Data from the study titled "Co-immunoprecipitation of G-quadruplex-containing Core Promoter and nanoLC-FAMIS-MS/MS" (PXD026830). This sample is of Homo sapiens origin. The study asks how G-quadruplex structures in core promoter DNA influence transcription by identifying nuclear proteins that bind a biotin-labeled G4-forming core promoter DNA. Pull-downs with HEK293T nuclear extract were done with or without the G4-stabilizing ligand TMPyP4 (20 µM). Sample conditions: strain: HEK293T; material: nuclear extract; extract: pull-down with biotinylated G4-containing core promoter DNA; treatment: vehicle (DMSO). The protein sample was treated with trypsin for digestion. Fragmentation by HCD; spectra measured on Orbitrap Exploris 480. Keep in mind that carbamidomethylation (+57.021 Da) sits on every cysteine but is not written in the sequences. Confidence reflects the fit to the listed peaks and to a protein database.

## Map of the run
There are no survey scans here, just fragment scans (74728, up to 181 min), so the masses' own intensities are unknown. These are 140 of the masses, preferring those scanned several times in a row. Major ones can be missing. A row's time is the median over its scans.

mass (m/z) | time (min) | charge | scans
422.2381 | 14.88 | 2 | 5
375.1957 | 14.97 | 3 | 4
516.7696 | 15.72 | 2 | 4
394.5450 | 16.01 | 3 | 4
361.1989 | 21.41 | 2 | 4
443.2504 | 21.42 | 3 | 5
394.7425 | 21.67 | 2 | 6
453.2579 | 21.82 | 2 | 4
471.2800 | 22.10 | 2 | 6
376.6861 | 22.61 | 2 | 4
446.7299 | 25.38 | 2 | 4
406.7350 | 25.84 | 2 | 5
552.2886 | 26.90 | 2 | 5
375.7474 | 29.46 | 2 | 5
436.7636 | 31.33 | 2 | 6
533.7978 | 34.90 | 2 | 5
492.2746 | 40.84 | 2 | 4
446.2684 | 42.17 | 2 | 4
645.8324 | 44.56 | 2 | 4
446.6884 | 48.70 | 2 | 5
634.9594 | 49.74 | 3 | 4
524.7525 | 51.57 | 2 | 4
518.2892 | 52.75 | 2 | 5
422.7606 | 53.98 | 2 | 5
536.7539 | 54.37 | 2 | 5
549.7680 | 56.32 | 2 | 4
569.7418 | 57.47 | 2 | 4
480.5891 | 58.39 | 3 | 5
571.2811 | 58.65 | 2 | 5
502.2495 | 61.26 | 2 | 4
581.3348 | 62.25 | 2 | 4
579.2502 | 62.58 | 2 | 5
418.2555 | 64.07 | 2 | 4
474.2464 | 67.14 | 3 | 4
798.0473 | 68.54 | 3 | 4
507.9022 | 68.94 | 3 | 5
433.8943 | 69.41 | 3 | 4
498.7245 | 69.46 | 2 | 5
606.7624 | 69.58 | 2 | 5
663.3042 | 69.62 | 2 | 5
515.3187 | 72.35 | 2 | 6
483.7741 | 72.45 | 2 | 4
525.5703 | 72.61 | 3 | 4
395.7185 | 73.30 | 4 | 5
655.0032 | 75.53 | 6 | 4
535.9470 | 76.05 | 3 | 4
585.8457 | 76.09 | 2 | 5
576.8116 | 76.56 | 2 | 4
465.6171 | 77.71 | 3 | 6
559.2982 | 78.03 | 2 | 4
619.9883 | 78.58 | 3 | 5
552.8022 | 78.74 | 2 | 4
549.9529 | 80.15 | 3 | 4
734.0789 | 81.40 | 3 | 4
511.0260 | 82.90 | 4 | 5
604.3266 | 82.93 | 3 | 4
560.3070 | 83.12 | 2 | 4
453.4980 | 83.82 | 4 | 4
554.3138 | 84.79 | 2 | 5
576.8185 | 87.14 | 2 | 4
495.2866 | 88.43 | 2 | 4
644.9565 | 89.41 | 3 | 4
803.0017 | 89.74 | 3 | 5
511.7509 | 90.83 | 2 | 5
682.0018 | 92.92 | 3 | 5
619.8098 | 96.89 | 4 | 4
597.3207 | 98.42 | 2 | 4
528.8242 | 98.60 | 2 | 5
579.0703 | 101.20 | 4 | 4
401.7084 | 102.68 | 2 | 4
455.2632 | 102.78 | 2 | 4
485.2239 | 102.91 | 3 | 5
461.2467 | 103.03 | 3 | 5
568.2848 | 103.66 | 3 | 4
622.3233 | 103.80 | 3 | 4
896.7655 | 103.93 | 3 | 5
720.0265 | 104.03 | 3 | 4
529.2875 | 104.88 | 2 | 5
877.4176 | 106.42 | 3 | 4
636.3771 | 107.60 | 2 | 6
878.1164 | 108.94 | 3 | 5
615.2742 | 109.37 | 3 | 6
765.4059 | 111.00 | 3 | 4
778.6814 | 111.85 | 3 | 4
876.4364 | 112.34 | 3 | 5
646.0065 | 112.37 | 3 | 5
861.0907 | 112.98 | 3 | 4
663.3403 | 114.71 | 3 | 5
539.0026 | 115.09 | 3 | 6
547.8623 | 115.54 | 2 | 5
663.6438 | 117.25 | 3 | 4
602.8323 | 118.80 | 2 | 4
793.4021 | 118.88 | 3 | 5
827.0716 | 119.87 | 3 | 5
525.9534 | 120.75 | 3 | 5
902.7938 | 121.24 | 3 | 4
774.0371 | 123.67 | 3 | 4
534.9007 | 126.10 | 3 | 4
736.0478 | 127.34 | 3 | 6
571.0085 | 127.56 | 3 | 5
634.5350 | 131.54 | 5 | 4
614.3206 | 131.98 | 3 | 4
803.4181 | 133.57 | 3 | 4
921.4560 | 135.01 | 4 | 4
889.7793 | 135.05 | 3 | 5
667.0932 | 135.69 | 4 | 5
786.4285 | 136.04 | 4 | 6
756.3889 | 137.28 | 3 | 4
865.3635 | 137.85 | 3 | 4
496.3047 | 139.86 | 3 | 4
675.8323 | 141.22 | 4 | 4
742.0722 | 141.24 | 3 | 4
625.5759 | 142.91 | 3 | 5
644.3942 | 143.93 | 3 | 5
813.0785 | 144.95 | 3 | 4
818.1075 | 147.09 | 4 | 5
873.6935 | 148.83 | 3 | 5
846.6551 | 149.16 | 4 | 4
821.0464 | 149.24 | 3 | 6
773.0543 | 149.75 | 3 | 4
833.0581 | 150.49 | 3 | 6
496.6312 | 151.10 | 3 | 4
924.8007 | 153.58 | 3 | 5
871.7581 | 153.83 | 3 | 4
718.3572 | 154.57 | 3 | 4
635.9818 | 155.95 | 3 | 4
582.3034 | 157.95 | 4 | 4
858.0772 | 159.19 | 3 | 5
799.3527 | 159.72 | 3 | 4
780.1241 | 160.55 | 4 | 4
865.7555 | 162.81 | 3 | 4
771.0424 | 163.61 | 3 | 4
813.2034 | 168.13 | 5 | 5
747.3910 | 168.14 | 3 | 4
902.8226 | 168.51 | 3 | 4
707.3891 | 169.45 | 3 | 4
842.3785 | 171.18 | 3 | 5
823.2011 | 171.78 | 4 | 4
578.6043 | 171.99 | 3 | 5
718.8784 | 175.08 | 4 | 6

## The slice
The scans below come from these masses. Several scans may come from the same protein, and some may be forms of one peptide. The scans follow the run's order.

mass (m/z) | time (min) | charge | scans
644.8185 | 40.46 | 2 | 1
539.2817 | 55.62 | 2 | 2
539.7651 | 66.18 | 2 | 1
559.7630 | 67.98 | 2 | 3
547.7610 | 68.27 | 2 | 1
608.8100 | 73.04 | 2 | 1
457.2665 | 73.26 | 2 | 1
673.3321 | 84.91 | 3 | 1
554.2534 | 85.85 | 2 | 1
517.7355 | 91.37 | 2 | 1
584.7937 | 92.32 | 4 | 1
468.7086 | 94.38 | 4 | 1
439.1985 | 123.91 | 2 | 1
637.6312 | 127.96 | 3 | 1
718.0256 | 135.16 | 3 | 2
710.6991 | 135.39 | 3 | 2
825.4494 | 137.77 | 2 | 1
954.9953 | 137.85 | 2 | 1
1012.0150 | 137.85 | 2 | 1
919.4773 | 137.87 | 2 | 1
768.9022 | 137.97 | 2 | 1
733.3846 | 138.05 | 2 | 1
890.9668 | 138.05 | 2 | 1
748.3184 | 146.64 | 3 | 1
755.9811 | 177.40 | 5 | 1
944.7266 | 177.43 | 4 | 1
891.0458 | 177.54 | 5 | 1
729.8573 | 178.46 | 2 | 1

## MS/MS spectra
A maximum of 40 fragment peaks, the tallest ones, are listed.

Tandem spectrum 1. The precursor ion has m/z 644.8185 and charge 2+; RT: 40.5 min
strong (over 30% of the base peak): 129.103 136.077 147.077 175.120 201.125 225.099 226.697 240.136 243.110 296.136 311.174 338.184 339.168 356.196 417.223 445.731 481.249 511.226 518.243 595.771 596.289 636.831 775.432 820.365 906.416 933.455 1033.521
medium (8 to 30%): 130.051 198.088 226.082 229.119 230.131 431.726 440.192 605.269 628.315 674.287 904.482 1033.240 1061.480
Proposed sequence: QNLLSQSHAYQ
Probability correct: 99%
From: Spectrin beta chain, non-erythrocytic 1 (SPTBN1, Q01082)
Ion assignments:
* 130.051 = y1-NH3
* 136.077 = immonium Y
* 147.077 = y1
* 201.125 = int LS
* 225.099 = b2-H2O
* 226.082 = b2-NH3
* 243.110 = b2
* 296.136 = int SHA
* 338.184 = b3-H2O
* 339.168 = b3-NH3
* 356.196 = b3
* 440.192 = int SQSH
* 445.731 = b8-H2O 2+
* 481.249 = b9-H2O 2+
* 518.243 = y4
* 605.269 = y5
* 820.365 = y7
* 933.455 = y8

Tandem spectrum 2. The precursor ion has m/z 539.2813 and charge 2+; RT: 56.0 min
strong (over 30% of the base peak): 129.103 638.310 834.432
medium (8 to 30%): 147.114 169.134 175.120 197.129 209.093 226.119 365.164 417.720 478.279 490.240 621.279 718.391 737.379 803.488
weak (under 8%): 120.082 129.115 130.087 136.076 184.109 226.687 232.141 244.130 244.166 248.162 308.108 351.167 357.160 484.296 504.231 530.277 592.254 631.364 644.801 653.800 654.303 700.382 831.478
Proposed sequence: DKPVCFVGR
Probability correct: 99%
From: Replication protein A 14 kDa subunit (RPA3, P35244)
Ion assignments:
* 120.082 = immonium F
* 129.115 = immonium R
* 169.134 = int PV-CO
* 175.120 = y1
* 197.129 = int PV
* 226.119 = b2-H2O
* 232.141 = y2
* 244.130 = b2
* 308.108 = int CF
* 357.160 = int PVC
* 417.720 = y7 2+
* 478.279 = y4
* 504.231 = int PVCF
* 530.277 = p-H2O 2+
* 621.279 = y5-NH3
* 638.310 = y5
* 737.379 = y6
* 834.432 = y7

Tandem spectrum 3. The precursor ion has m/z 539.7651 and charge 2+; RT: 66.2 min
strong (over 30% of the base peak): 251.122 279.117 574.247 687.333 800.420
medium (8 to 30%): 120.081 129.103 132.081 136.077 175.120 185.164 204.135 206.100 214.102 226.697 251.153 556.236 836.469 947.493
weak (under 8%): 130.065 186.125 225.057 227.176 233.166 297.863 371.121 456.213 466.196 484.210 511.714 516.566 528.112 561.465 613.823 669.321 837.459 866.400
Proposed sequence: MFILS[Dehydrated]DGEGK
Probability correct: 35%
Competing matches: MFILSD[Dehydrated]GEGK (30%); MFILSDGE[Dehydrated]GK (20%)
From: Replication protein A 14 kDa subunit (RPA3, P35244)
Ion assignments (first sequence):
* 120.081 = immonium F
* 129.103 = y1-H2O
* 186.125 = y2-H2O
* 204.135 = y2
* 227.176 = int IL
* 251.122 = a2
* 279.117 = b2
* 371.121 = int S[Dehydrated]DGE
* 556.236 = y6-H2O
* 574.247 = y6
* 669.321 = y7-H2O
* 687.333 = y7
* 800.420 = y8
* 947.493 = y9

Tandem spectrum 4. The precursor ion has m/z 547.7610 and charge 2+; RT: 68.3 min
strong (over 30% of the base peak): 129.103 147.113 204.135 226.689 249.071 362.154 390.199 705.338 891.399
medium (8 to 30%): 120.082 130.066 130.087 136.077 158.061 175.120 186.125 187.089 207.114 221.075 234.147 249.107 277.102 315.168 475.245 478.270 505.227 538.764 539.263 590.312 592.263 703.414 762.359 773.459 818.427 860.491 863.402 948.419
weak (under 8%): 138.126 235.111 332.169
Proposed sequence: no reliable match

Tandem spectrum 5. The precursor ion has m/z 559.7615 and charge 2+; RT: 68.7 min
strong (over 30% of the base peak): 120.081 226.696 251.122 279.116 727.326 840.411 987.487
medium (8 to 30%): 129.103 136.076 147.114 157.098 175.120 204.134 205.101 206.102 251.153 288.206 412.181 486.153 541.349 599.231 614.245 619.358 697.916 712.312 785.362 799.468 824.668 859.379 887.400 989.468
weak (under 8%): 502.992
Proposed sequence: MFILSDGEGK with a sodium ion in place of a proton (+21.982 Da); the site is not settled
Probability correct: 90%
From: Replication protein A 14 kDa subunit (RPA3, P35244)
Ion assignments:
* 120.081 = immonium F
* 129.103 = y1-H2O
* 147.114 = y1
* 204.134 = y2
* 251.122 = a2
* 279.116 = b2
* 412.181 = y4
* 614.245 = y6
* 727.326 = y7
* 840.411 = y8
* 987.487 = y9

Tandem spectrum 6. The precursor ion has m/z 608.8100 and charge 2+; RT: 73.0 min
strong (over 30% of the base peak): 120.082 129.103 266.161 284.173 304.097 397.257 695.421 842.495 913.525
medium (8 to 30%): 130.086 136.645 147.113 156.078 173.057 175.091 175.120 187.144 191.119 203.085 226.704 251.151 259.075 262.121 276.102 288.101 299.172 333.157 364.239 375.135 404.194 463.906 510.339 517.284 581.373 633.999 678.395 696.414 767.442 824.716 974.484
Proposed sequence: DGMAFNALIHK
Probability correct: 99%
From: Spectrin beta chain, non-erythrocytic 1 (SPTBN1, Q01082)
Ion assignments:
* 120.082 = immonium F
* 129.103 = y1-H2O
* 130.086 = y1-NH3
* 147.113 = y1
* 173.057 = b2
* 175.091 = int MA-CO
* 203.085 = int MA
* 251.151 = int IH
* 262.121 = int FN
* 266.161 = y2-H2O
* 276.102 = a3
* 284.173 = y2
* 299.172 = int NAL
* 304.097 = b3
* 333.157 = int AFN
* 364.239 = int LIH
* 375.135 = b4
* 397.257 = y3
* 404.194 = int AFNA
* 510.339 = y4
* 581.373 = y5
* 678.395 = y6-NH3
* 695.421 = y6
* 842.495 = y7
* 913.525 = y8

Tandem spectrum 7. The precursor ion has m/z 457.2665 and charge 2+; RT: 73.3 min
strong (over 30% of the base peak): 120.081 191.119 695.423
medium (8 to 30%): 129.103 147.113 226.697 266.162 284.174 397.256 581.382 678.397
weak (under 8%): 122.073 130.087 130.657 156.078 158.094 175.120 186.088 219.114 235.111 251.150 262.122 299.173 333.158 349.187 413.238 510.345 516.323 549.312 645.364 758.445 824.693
Against scan 6, the neutral mass is about 303.09 Da lighter. The peaks in common include that scan's y1, y2, y3, y4, y5 and y6.
Proposed sequence: AFNALIHK
Probability correct: 99%
From: Spectrin beta chain, non-erythrocytic 1 (SPTBN1, Q01082) (or a close relative)
Ion assignments:
* 120.081 = immonium F
* 129.103 = y1-H2O
* 130.087 = y1-NH3
* 147.113 = y1
* 158.094 = int NA-CO
* 186.088 = int NA
* 191.119 = a2
* 219.114 = b2
* 251.150 = int IH
* 262.122 = int FN
* 266.162 = y2-H2O
* 284.174 = y2
* 299.173 = int NAL
* 333.158 = b3
* 397.256 = y3
* 413.238 = y7-NH3 2+
* 510.345 = y4
* 581.382 = y5
* 678.397 = y6-NH3
* 695.423 = y6

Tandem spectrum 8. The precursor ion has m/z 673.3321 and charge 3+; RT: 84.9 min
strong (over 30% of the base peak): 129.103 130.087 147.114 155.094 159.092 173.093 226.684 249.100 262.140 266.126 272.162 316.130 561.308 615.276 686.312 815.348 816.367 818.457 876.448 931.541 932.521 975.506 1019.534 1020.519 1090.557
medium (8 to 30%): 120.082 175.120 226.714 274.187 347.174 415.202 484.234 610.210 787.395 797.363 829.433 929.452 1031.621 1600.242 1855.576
Proposed sequence: HQAFMAELASNKEWLDK
Probability correct: 99%
From: Spectrin beta chain, non-erythrocytic 1 (SPTBN1, Q01082)
Ion assignments:
* 120.082 = immonium F
* 129.103 = y1-H2O
* 130.087 = y1-NH3
* 147.114 = y1
* 159.092 = immonium W
* 249.100 = b2-NH3
* 262.140 = y2
* 266.126 = b2
* 272.162 = int LAS
* 316.130 = int EW
* 347.174 = int QAF
* 415.202 = int WLD
* 484.234 = b4
* 561.308 = y4
* 615.276 = b5
* 686.312 = b6
* 815.348 = b7
* 818.457 = y6
* 1019.534 = y8
* 1090.557 = y9

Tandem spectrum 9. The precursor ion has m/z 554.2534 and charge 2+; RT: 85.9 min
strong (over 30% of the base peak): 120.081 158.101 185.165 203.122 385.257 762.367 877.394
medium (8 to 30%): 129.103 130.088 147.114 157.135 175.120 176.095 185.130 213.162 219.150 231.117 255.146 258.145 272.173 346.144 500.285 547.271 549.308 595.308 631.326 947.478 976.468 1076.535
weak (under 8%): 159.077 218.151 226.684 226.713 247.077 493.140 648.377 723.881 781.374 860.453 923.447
Proposed sequence: MVDMMDLPR
Probability correct: 99%
From: Replication protein A 14 kDa subunit (RPA3, P35244)
Ion assignments:
* 175.120 = y1
* 203.122 = a2
* 231.117 = b2
* 247.077 = int DM
* 255.146 = y2-NH3
* 272.173 = y2
* 346.144 = b3
* 385.257 = y3
* 500.285 = y4
* 631.326 = y5
* 762.367 = y6
* 877.394 = y7
* 976.468 = y8

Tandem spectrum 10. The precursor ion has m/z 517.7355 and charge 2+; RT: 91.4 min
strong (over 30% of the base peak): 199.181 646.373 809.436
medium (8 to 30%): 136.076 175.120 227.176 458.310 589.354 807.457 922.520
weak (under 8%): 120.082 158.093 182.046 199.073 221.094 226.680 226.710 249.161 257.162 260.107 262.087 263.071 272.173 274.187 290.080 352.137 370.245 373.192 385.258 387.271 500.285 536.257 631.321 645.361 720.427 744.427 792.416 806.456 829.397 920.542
Compared with scan 9, the neutral mass is about 73.04 Da lighter. The peaks in common include scan 9's y1, y2, y3, y4 and y5.
Proposed sequence: [Acetyl]-VDM[Oxidation]MDLPR
Probability correct: 85%
Competing matches: another sequence or form (15%)
From: Replication protein A 14 kDa subunit (RPA3, P35244)
Ion assignments:
* 158.093 = y1-NH3
* 175.120 = y1
* 272.173 = y2
* 385.258 = y3
* 500.285 = y4
* 631.321 = y5
Likely co-fragmented peptide: LLYGMALVR/2 at m/z 518.30, with b2 227.176, y2 274.187, y3 387.271, y4 458.310, y5 589.354, y6 646.373, y7 809.436, y8 922.520

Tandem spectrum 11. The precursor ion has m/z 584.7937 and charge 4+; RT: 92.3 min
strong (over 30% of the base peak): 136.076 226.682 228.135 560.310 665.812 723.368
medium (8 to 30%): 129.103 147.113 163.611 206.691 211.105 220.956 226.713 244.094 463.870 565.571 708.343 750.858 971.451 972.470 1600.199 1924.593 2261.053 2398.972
Proposed sequence: VQFKEDSHPFDLGLYNEAVK
Probability correct: 90%
From: Replication protein A 14 kDa subunit (RPA3, P35244)
Ion assignments:
* 129.103 = y1-H2O
* 136.076 = immonium Y
* 147.113 = y1
* 211.105 = b2-NH3
* 228.135 = b2
* 244.094 = int NE
* 560.310 = y5
* 665.812 = b11 2+
* 723.368 = y6
* 750.858 = b13 2+
* 971.451 = b8
* 972.470 = y17-H2O 2+

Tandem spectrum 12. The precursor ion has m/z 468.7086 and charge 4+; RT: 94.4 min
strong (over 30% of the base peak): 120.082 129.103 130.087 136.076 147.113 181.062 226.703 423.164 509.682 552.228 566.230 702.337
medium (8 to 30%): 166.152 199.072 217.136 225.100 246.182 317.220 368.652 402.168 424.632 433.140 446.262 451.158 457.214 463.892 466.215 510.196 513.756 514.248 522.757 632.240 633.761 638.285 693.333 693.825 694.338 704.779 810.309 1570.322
Proposed sequence: EDSHPFDLGLYNEAVK with a calcium ion in place of two protons (+37.947 Da) (unlocalised)
Probability correct: 90%
From: Replication protein A 14 kDa subunit (RPA3, P35244)
Ion assignments:
* 120.082 = immonium F
* 129.103 = y1-H2O
* 130.087 = y1-NH3
* 136.076 = immonium Y
* 147.113 = y1
* 225.100 = int SH
* 246.182 = y2
* 317.220 = y3
* 451.158 = b4-H2O
* 457.214 = y8-H2O 2+
* 466.215 = y8 2+
* 513.756 = y9-H2O 2+
* 514.248 = y13 3+
* 522.757 = y9 2+
* 566.230 = b5
* 693.333 = y12-H2O 2+
* 693.825 = y12-NH3 2+
* 702.337 = y12 2+
* 810.309 = b7-H2O

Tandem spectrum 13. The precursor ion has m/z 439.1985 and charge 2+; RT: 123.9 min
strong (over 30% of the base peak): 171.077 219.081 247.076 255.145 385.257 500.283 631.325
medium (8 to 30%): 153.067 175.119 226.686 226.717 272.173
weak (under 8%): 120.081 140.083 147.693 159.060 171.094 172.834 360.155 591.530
Against scan 9, this peptide measures about 230.11 Da lighter. The peaks in common include scan 9's y1, y2, y3, y4 and y5.
Proposed sequence: DMMDLPR
Probability correct: 99%
From: Replication protein A 14 kDa subunit (RPA3, P35244)
Ion assignments:
* 175.119 = y1
* 219.081 = a2
* 247.076 = b2
* 255.145 = y2-NH3
* 272.173 = y2
* 385.257 = y3
* 500.283 = y4
* 631.325 = y5

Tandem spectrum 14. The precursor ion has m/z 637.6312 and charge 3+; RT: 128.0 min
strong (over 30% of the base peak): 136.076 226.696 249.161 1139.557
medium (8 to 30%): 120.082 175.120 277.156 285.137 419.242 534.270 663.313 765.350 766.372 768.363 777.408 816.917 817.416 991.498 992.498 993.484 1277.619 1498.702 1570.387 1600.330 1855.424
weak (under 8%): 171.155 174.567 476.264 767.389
Proposed sequence: unidentified

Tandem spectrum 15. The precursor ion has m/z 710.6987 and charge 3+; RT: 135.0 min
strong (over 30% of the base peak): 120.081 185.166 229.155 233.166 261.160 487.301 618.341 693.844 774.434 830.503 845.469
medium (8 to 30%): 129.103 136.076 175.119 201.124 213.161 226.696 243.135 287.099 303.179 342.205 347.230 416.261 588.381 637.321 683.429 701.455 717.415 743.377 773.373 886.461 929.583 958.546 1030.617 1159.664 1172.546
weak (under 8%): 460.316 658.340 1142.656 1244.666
Proposed sequence: VIESTQDLGNDLAGVMALQR
Probability correct: 99%
From: Spectrin beta chain, non-erythrocytic 1 (SPTBN1, Q01082)
Ion assignments:
* 175.119 = y1
* 185.166 = a2
* 213.161 = b2
* 243.135 = int IE
* 287.099 = int GND
* 303.179 = y2
* 342.205 = b3
* 416.261 = y3
* 487.301 = y4
* 618.341 = y5
* 658.340 = b6
* 717.415 = y6
* 773.373 = b7
* 774.434 = y7
* 845.469 = y8
* 886.461 = b8
* 958.546 = y9
* 1172.546 = b11
* 1244.666 = y12

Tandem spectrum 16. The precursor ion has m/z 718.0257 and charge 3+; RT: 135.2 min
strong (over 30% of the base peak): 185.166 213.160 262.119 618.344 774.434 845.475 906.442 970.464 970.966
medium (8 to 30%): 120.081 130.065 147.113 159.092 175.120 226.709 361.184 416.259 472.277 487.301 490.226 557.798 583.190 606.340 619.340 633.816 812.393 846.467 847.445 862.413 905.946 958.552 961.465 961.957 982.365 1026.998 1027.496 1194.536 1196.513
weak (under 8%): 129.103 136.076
Against scan 15, this peptide measures about 21.98 Da heavier. Recurring here: that scan's b2, y1, y3, y4, y5, y7, y8 and y9. Moved by the same mass: scan 15's b11 to 1194.536.
Proposed sequence: VIESTQDLGNDLAGVMALQR, carrying a sodium ion in place of a proton (+21.982 Da) at an undetermined site
Probability correct: 90%
From: Spectrin beta chain, non-erythrocytic 1 (SPTBN1, Q01082)
Ion assignments:
* 175.120 = y1
* 185.166 = a2
* 213.160 = b2
* 416.259 = y3
* 487.301 = y4
* 618.344 = y5
* 633.816 = y12 2+
* 774.434 = y7
* 845.475 = y8
* 862.413 = y16 2+
* 905.946 = y17 2+
* 906.442 = y17 2+ iso1
* 958.552 = y9
* 961.465 = y18-H2O 2+
* 961.957 = y18-NH3 2+
* 970.464 = y18 2+
* 970.966 = y18 2+ iso1
* 1026.998 = y19 2+
* 1027.496 = y19 2+ iso1
* 1194.536 = b11

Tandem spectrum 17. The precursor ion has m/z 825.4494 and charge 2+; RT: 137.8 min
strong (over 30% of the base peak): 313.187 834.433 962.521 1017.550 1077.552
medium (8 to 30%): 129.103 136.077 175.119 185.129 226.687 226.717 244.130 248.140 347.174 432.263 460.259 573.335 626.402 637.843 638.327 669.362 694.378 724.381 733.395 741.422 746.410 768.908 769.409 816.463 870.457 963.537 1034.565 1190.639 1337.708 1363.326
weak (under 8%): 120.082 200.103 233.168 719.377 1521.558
Compared with scan 2, the neutral mass is about 572.34 Da heavier. Recurring here: scan 2's y1 and y7. Moved by the same mass: that scan's b2 to 816.463 (b7 here).
Proposed sequence: LAQFIDKPVCFVGR
Probability correct: 90%
From: Replication protein A 14 kDa subunit (RPA3, P35244)
Ion assignments:
* 120.082 = immonium F
* 175.119 = y1
* 185.129 = b2
* 200.103 = int AQ
* 244.130 = int DK
* 313.187 = b3
* 347.174 = int AQF
* 432.263 = a4
* 460.259 = b4
* 573.335 = b5
* 669.362 = y11 2+
* 724.381 = y12-H2O 2+
* 733.395 = y12 2+
* 768.908 = y13 2+
* 769.409 = y13 2+ iso1
* 816.463 = b7
* 834.433 = y7
* 962.521 = y8
* 1077.552 = y9
* 1190.639 = y10
* 1337.708 = y11

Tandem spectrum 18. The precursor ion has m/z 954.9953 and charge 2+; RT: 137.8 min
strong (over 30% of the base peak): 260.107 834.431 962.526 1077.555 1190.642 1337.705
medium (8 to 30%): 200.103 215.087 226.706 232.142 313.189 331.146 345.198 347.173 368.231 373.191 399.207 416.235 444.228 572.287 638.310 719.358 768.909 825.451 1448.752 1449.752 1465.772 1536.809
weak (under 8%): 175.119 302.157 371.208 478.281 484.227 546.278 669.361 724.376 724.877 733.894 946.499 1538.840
Against scan 17, this peptide measures about 259.09 Da heavier. Recurring here: that scan's y1, y7, y8, y9, y10, y11, y11 2+ and y13 2+. Moved by the same mass: that scan's b2 to 444.228 (b5 here), b3 to 572.287 (b6 here), b4 to 719.358 (b7 here).
Proposed sequence: AGMLAQFIDKPVCFVGR
Probability correct: 99%
From: Replication protein A 14 kDa subunit (RPA3, P35244)
Ion assignments:
* 175.119 = y1
* 200.103 = int AQ
* 232.142 = y2
* 260.107 = b3
* 302.157 = int GML
* 313.189 = int LAQ
* 345.198 = a4
* 347.173 = int AQF
* 373.191 = b4
* 416.235 = a5
* 444.228 = b5
* 478.281 = y4
* 572.287 = b6
* 638.310 = y5
* 669.361 = y11 2+
* 719.358 = b7
* 724.376 = y12-H2O 2+
* 724.877 = y12-NH3 2+
* 768.909 = y13 2+
* 825.451 = y14 2+
* 834.431 = y7
* 946.499 = p-NH3 2+
* 962.526 = y8
* 1077.555 = y9
* 1190.642 = y10
* 1337.705 = y11
* 1448.752 = y12-NH3
* 1449.752 = y12-NH3 iso1
* 1465.772 = y12
* 1536.809 = y13

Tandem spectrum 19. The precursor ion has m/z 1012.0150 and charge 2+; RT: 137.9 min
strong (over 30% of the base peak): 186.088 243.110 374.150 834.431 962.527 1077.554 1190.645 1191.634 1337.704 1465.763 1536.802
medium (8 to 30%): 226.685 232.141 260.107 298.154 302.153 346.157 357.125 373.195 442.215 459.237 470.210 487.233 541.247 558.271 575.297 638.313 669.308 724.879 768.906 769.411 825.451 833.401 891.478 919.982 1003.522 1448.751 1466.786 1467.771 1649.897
Against scan 18, this peptide measures about 114.04 Da heavier. The peaks in common include scan 18's y8, y9, y10, y11, y12, y13, y13 2+ and y14 2+. Shifted by that mass: scan 18's b3 to 374.150 (b4 here), b4 to 487.233 (b5 here), b5 to 558.271 (b6 here), b7 to 833.401 (b8 here).
Proposed sequence: NAGMLAQFIDKPVCFVGR
Probability correct: 99%
From: Replication protein A 14 kDa subunit (RPA3, P35244)
Ion assignments:
* 186.088 = b2
* 232.141 = y2
* 243.110 = b3
* 260.107 = int VC
* 302.153 = int GML
* 346.157 = a4
* 357.125 = b4-NH3
* 374.150 = b4
* 459.237 = a5
* 470.210 = b5-NH3
* 487.233 = b5
* 541.247 = b6-NH3
* 558.271 = b6
* 638.313 = y5
* 669.308 = b7-NH3
* 724.879 = y12-NH3 2+
* 768.906 = y13 2+
* 769.411 = y13 2+ iso1
* 825.451 = y14 2+
* 833.401 = b8
* 834.431 = y7
* 962.527 = y8
* 1077.554 = y9
* 1190.645 = y10
* 1337.704 = y11
* 1448.751 = y12-NH3
* 1465.763 = y12
* 1536.802 = y13
* 1649.897 = y14

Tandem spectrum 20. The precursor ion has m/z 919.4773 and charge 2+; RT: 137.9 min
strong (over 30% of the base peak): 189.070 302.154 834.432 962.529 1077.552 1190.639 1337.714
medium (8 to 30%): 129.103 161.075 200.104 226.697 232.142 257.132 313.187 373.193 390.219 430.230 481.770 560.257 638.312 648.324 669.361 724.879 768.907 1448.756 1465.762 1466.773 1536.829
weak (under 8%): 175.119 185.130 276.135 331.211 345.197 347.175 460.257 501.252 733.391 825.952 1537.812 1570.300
Compared with scan 18, this peptide measures about 71.04 Da lighter. Shared peaks include scan 18's y7, y8, y9, y10, y11, y11 2+, y12 and y13 2+. Moved by the same mass: that scan's b3 to 189.070 (b2 here), b4 to 302.154 (b3 here), b5 to 373.193 (b4 here), b6 to 501.252 (b5 here), b7 to 648.324 (b6 here).
Proposed sequence: GMLAQFIDKPVCFVGR
Probability correct: 99%
From: Replication protein A 14 kDa subunit (RPA3, P35244)
Ion assignments:
* 161.075 = a2
* 175.119 = y1
* 185.130 = int LA
* 189.070 = b2
* 200.104 = int AQ
* 232.142 = y2
* 276.135 = int QF
* 302.154 = b3
* 313.187 = int LAQ
* 331.211 = y3
* 345.197 = a4
* 347.175 = int AQF
* 373.193 = b4
* 460.257 = int LAQF
* 481.770 = y8 2+
* 501.252 = b5
* 638.312 = y5
* 648.324 = b6
* 669.361 = y11 2+
* 724.879 = y12-NH3 2+
* 733.391 = y12 2+
* 768.907 = y13 2+
* 834.432 = y7
* 962.529 = y8
* 1077.552 = y9
* 1190.639 = y10
* 1337.714 = y11
* 1448.756 = y12-NH3
* 1465.762 = y12
* 1466.773 = y12 iso1

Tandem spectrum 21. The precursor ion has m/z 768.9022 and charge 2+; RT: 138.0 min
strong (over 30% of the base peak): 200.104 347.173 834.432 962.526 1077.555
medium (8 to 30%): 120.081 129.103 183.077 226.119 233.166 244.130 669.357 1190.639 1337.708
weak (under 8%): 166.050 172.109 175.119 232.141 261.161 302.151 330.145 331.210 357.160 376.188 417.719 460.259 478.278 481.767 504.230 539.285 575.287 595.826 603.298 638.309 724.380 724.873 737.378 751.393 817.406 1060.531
Relative to scan 17, this peptide measures about 113.09 Da lighter. Recurring here: that scan's y1, y7, y8, y9, y10, y11 and y11 2+. Moved by the same mass: scan 17's b4 to 347.173 (b3 here).
Proposed sequence: AQFIDKPVCFVGR
Probability correct: 99%
From: Replication protein A 14 kDa subunit (RPA3, P35244)
Ion assignments:
* 120.081 = immonium F
* 172.109 = a2
* 175.119 = y1
* 183.077 = b2-NH3
* 200.104 = b2
* 232.141 = y2
* 233.166 = int FI-CO
* 244.130 = int DK
* 261.161 = int FI
* 330.145 = b3-NH3
* 331.210 = y3
* 347.173 = b3
* 357.160 = int PVC
* 376.188 = int FID
* 417.719 = y7 2+
* 460.259 = b4
* 478.278 = y4
* 481.767 = y8 2+
* 504.230 = int PVCF
* 539.285 = y9 2+
* 575.287 = b5
* 595.826 = y10 2+
* 603.298 = int PVCFV
* 638.309 = y5
* 669.357 = y11 2+
* 724.380 = y12-H2O 2+
* 724.873 = y12-NH3 2+
* 737.378 = y6
* 817.406 = y7-NH3
* 834.432 = y7
* 962.526 = y8
* 1060.531 = y9-NH3
* 1077.555 = y9
* 1190.639 = y10
* 1337.708 = y11

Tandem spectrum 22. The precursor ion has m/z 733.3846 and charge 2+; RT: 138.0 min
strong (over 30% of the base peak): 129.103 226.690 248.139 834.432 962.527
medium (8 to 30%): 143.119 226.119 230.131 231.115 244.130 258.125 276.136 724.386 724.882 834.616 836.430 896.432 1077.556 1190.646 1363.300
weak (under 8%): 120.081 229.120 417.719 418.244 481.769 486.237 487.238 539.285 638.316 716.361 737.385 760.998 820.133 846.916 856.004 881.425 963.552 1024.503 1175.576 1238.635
Against scan 21, this peptide measures about 71.04 Da lighter. The peaks in common include scan 21's y6, y7, y7 2+, y8, y8 2+, y9, y9 2+ and y10. Moved by the same mass: scan 21's b3 to 276.136 (b2 here).
Proposed sequence: QFIDKPVCFVGR
Probability correct: 99%
From: Replication protein A 14 kDa subunit (RPA3, P35244)
Ion assignments:
* 120.081 = immonium F
* 229.120 = int ID
* 244.130 = int DK
* 248.139 = a2
* 258.125 = b2-H2O
* 276.136 = b2
* 417.719 = y7 2+
* 481.769 = y8 2+
* 486.237 = b4-H2O
* 539.285 = y9 2+
* 638.316 = y5
* 724.386 = p-H2O 2+
* 724.882 = p-NH3 2+
* 737.385 = y6
* 834.432 = y7
* 962.527 = y8
* 1077.556 = y9
* 1190.646 = y10

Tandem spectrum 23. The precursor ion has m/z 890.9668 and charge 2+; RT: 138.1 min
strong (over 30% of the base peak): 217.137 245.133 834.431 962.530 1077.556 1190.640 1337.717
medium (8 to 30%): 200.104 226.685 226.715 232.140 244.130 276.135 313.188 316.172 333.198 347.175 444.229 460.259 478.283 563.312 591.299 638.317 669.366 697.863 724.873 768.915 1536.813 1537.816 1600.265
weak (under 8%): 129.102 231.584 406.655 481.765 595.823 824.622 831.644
Compared with scan 20, this peptide measures about 57.02 Da lighter. Recurring here: scan 20's y7, y8, y8 2+, y9, y10, y11, y11 2+ and y13 2+. Moved by the same mass: scan 20's b3 to 245.133 (b2 here), b4 to 316.172 (b3 here), b5 to 444.229 (b4 here), b6 to 591.299 (b5 here).
Proposed sequence: MLAQFIDKPVCFVGR
Probability correct: 99%
From: Replication protein A 14 kDa subunit (RPA3, P35244)
Ion assignments:
* 200.104 = int AQ
* 217.137 = a2
* 232.140 = y2
* 244.130 = int DK
* 245.133 = b2
* 276.135 = int QF
* 313.188 = int LAQ
* 316.172 = b3
* 347.175 = int AQF
* 444.229 = b4
* 460.259 = int LAQF
* 478.283 = y4
* 481.765 = y8 2+
* 563.312 = b10-H2O 2+
* 591.299 = b5
* 595.823 = y10 2+
* 638.317 = y5
* 669.366 = y11 2+
* 724.873 = y12-NH3 2+
* 768.915 = y13 2+
* 834.431 = y7
* 962.530 = y8
* 1077.556 = y9
* 1190.640 = y10
* 1337.717 = y11
* 1536.813 = y13
* 1537.816 = y13 iso1

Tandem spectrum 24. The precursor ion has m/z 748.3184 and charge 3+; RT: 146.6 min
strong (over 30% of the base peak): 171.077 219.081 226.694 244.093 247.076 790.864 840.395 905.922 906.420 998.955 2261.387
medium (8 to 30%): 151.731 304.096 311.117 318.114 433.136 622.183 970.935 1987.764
Proposed sequence: DMGEMVTQGQTDAQYMFLR plus a sodium ion in place of a proton (+21.982 Da), site not determined
Probability correct: 30%
Competing matches: another sequence or form (70%)
From: Spectrin beta chain, non-erythrocytic 1 (SPTBN1, Q01082), if the peptide is right
Ion assignments:
* 219.081 = a2
* 247.076 = b2
* 304.096 = b3
* 318.114 = int MGE
* 433.136 = b4
* 790.864 = y13 2+
* 840.395 = y14 2+
* 905.922 = y15 2+
* 906.420 = y15 2+ iso1
* 998.955 = y17 2+

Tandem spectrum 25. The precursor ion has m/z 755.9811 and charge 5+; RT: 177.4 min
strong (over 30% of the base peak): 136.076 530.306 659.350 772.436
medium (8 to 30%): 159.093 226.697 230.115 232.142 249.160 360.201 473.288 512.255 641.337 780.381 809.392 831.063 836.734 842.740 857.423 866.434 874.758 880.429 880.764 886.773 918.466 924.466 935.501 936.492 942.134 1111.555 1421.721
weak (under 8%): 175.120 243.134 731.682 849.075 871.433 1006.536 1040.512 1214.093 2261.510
Proposed sequence: QTWLLLHMYDSDKVPDEHFSTLLAYLEGLQGR
Probability correct: 90%
From: Protein cholesin (CHLSN, Q9BRJ6)
Ion assignments:
* 136.076 = immonium Y
* 159.093 = immonium W
* 175.120 = y1
* 230.115 = b2
* 232.142 = y2
* 243.134 = int LE
* 360.201 = y3
* 473.288 = y4
* 512.255 = b4-NH3
* 530.306 = y5
* 641.337 = y6-H2O
* 659.350 = y6
* 772.436 = y7
* 857.423 = b14-NH3 2+
* 918.466 = y24 3+
* 935.501 = y8
* 1006.536 = y9

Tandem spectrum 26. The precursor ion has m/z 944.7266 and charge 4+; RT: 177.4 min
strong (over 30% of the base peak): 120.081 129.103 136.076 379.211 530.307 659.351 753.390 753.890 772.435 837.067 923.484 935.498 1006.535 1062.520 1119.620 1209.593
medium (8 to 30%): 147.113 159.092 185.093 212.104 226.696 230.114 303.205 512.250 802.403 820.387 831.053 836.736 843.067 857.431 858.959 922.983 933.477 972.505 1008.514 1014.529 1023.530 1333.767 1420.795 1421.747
The same neutral mass as scan 25, at another charge and at about the same time. Recurring here: that scan's b2, y5, y6, y7, y8 and y9.
Proposed sequence: QTWLLLHMYDSDKVPDEHFSTLLAYLEGLQGR
Probability correct: 90%
From: Protein cholesin (CHLSN, Q9BRJ6)
Ion assignments:
* 120.081 = immonium F
* 136.076 = immonium Y
* 159.092 = immonium W
* 212.104 = b2-H2O
* 230.114 = b2
* 512.250 = b4-NH3
* 530.307 = y5
* 659.351 = y6
* 772.435 = y7
* 857.431 = b14-NH3 2+
* 935.498 = y8
* 1006.535 = y9
* 1119.620 = y10
* 1333.767 = y12
* 1420.795 = y13

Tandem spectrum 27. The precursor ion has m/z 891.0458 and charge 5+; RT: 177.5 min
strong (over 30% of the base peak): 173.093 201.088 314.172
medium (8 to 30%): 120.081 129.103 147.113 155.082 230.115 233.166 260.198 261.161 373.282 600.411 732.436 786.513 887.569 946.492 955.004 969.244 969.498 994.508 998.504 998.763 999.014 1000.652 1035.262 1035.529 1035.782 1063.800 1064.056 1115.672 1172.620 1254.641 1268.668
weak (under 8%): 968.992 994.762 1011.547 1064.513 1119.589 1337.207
Proposed sequence: AELFTQSCADLDKWLHGLESQIQSDDYGKDLTSVNILLK
Probability correct: 90%
From: Spectrin beta chain, non-erythrocytic 1 (SPTBN1, Q01082)
Ion assignments:
* 120.081 = immonium F
* 129.103 = y1-H2O
* 147.113 = y1
* 173.093 = a2
* 201.088 = b2
* 230.115 = int TQ
* 233.166 = int LF-CO
* 260.198 = y2
* 261.161 = int LF
* 314.172 = b3
* 373.282 = y3
* 600.411 = y5
* 732.436 = y13 2+
* 786.513 = y7
* 887.569 = y8
* 946.492 = y17-NH3 2+
* 955.004 = y17 2+
* 1000.652 = y9
* 1011.547 = y18 2+
* 1115.672 = y10
* 1254.641 = y33 3+
* 1268.668 = y23 2+
* 1337.207 = y24 2+

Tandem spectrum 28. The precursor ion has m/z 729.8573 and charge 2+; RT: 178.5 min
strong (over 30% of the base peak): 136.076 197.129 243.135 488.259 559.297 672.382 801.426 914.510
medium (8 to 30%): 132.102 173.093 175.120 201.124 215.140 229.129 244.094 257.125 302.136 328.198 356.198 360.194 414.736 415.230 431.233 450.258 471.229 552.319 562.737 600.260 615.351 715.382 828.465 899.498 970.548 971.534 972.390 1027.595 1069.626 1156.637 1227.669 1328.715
Proposed sequence: DGLNEAWADLLEL
Probability correct: 65%
Competing matches: another sequence or form (35%)
From: Spectrin beta chain, non-erythrocytic 1 (SPTBN1, Q01082), if the peptide is right
Ion assignments:
* 132.102 = y1
* 243.135 = y2-H2O
* 600.260 = b6
* 972.390 = b9

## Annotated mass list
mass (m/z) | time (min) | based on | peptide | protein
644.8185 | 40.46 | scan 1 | QNLLSQSHAYQ | SPTBN1
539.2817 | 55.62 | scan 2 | DKPVCFVGR | RPA3
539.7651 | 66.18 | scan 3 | MFILS[Dehydrated]DGEGK (site uncertain) | RPA3
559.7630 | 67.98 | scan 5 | MFILSDGEGK, carrying a sodium ion in place of a proton (+21.982 Da) at an undetermined site | RPA3
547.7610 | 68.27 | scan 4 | unknown | -
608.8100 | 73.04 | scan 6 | DGMAFNALIHK | SPTBN1
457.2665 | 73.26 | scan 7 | AFNALIHK | SPTBN1 (or a close relative)
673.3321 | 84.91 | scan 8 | HQAFMAELASNKEWLDK | SPTBN1
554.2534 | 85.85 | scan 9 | MVDMMDLPR | RPA3
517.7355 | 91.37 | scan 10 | [Acetyl]-VDM[Oxidation]MDLPR | RPA3
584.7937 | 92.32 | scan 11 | VQFKEDSHPFDLGLYNEAVK | RPA3
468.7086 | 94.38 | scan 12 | EDSHPFDLGLYNEAVK plus a calcium ion in place of two protons (+37.947 Da), site not determined | RPA3
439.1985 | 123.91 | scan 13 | DMMDLPR | RPA3
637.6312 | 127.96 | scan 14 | unknown | -
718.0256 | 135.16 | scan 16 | VIESTQDLGNDLAGVMALQR with a sodium ion in place of a proton (+21.982 Da); the site is not settled | SPTBN1
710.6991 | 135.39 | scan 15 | VIESTQDLGNDLAGVMALQR | SPTBN1
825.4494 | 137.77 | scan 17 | LAQFIDKPVCFVGR | RPA3
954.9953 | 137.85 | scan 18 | AGMLAQFIDKPVCFVGR | RPA3
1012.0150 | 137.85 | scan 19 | NAGMLAQFIDKPVCFVGR | RPA3
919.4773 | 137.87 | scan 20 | GMLAQFIDKPVCFVGR | RPA3
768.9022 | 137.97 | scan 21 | AQFIDKPVCFVGR | RPA3
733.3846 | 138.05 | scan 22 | QFIDKPVCFVGR | RPA3
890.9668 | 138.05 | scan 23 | MLAQFIDKPVCFVGR | RPA3
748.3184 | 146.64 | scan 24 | DMGEMVTQGQTDAQYMFLR plus a sodium ion in place of a proton (+21.982 Da), site not determined (only a guess) | SPTBN1, if the peptide is right
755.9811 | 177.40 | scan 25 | QTWLLLHMYDSDKVPDEHFSTLLAYLEGLQGR | CHLSN
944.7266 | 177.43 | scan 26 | QTWLLLHMYDSDKVPDEHFSTLLAYLEGLQGR | CHLSN
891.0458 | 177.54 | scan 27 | AELFTQSCADLDKWLHGLESQIQSDDYGKDLTSVNILLK | SPTBN1
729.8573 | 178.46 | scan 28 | DGLNEAWADLLEL (uncertain) | SPTBN1, if the peptide is right

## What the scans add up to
- Scans 1, 6, 7, 8, 15, 16 and 27: 6 peptides of Spectrin beta chain, non-erythrocytic 1 (SPTBN1, Q01082). These scans cover residues 204-214, 977-996, 1162-1172, 1316-1332 and 1382-1420 of its 2364 residues. 1 of the peptides could also come from a close relative. Scans 24 and 28 may belong here too.
- Scans 2, 3, 5, 9, 10, 11, 12, 13, 17, 18, 19, 20, 21, 22 and 23: 14 peptides of Replication protein A 14 kDa subunit (RPA3, P35244). These scans cover residues 1-9, 13-30, 40-49 and 85-104 of its 121 residues.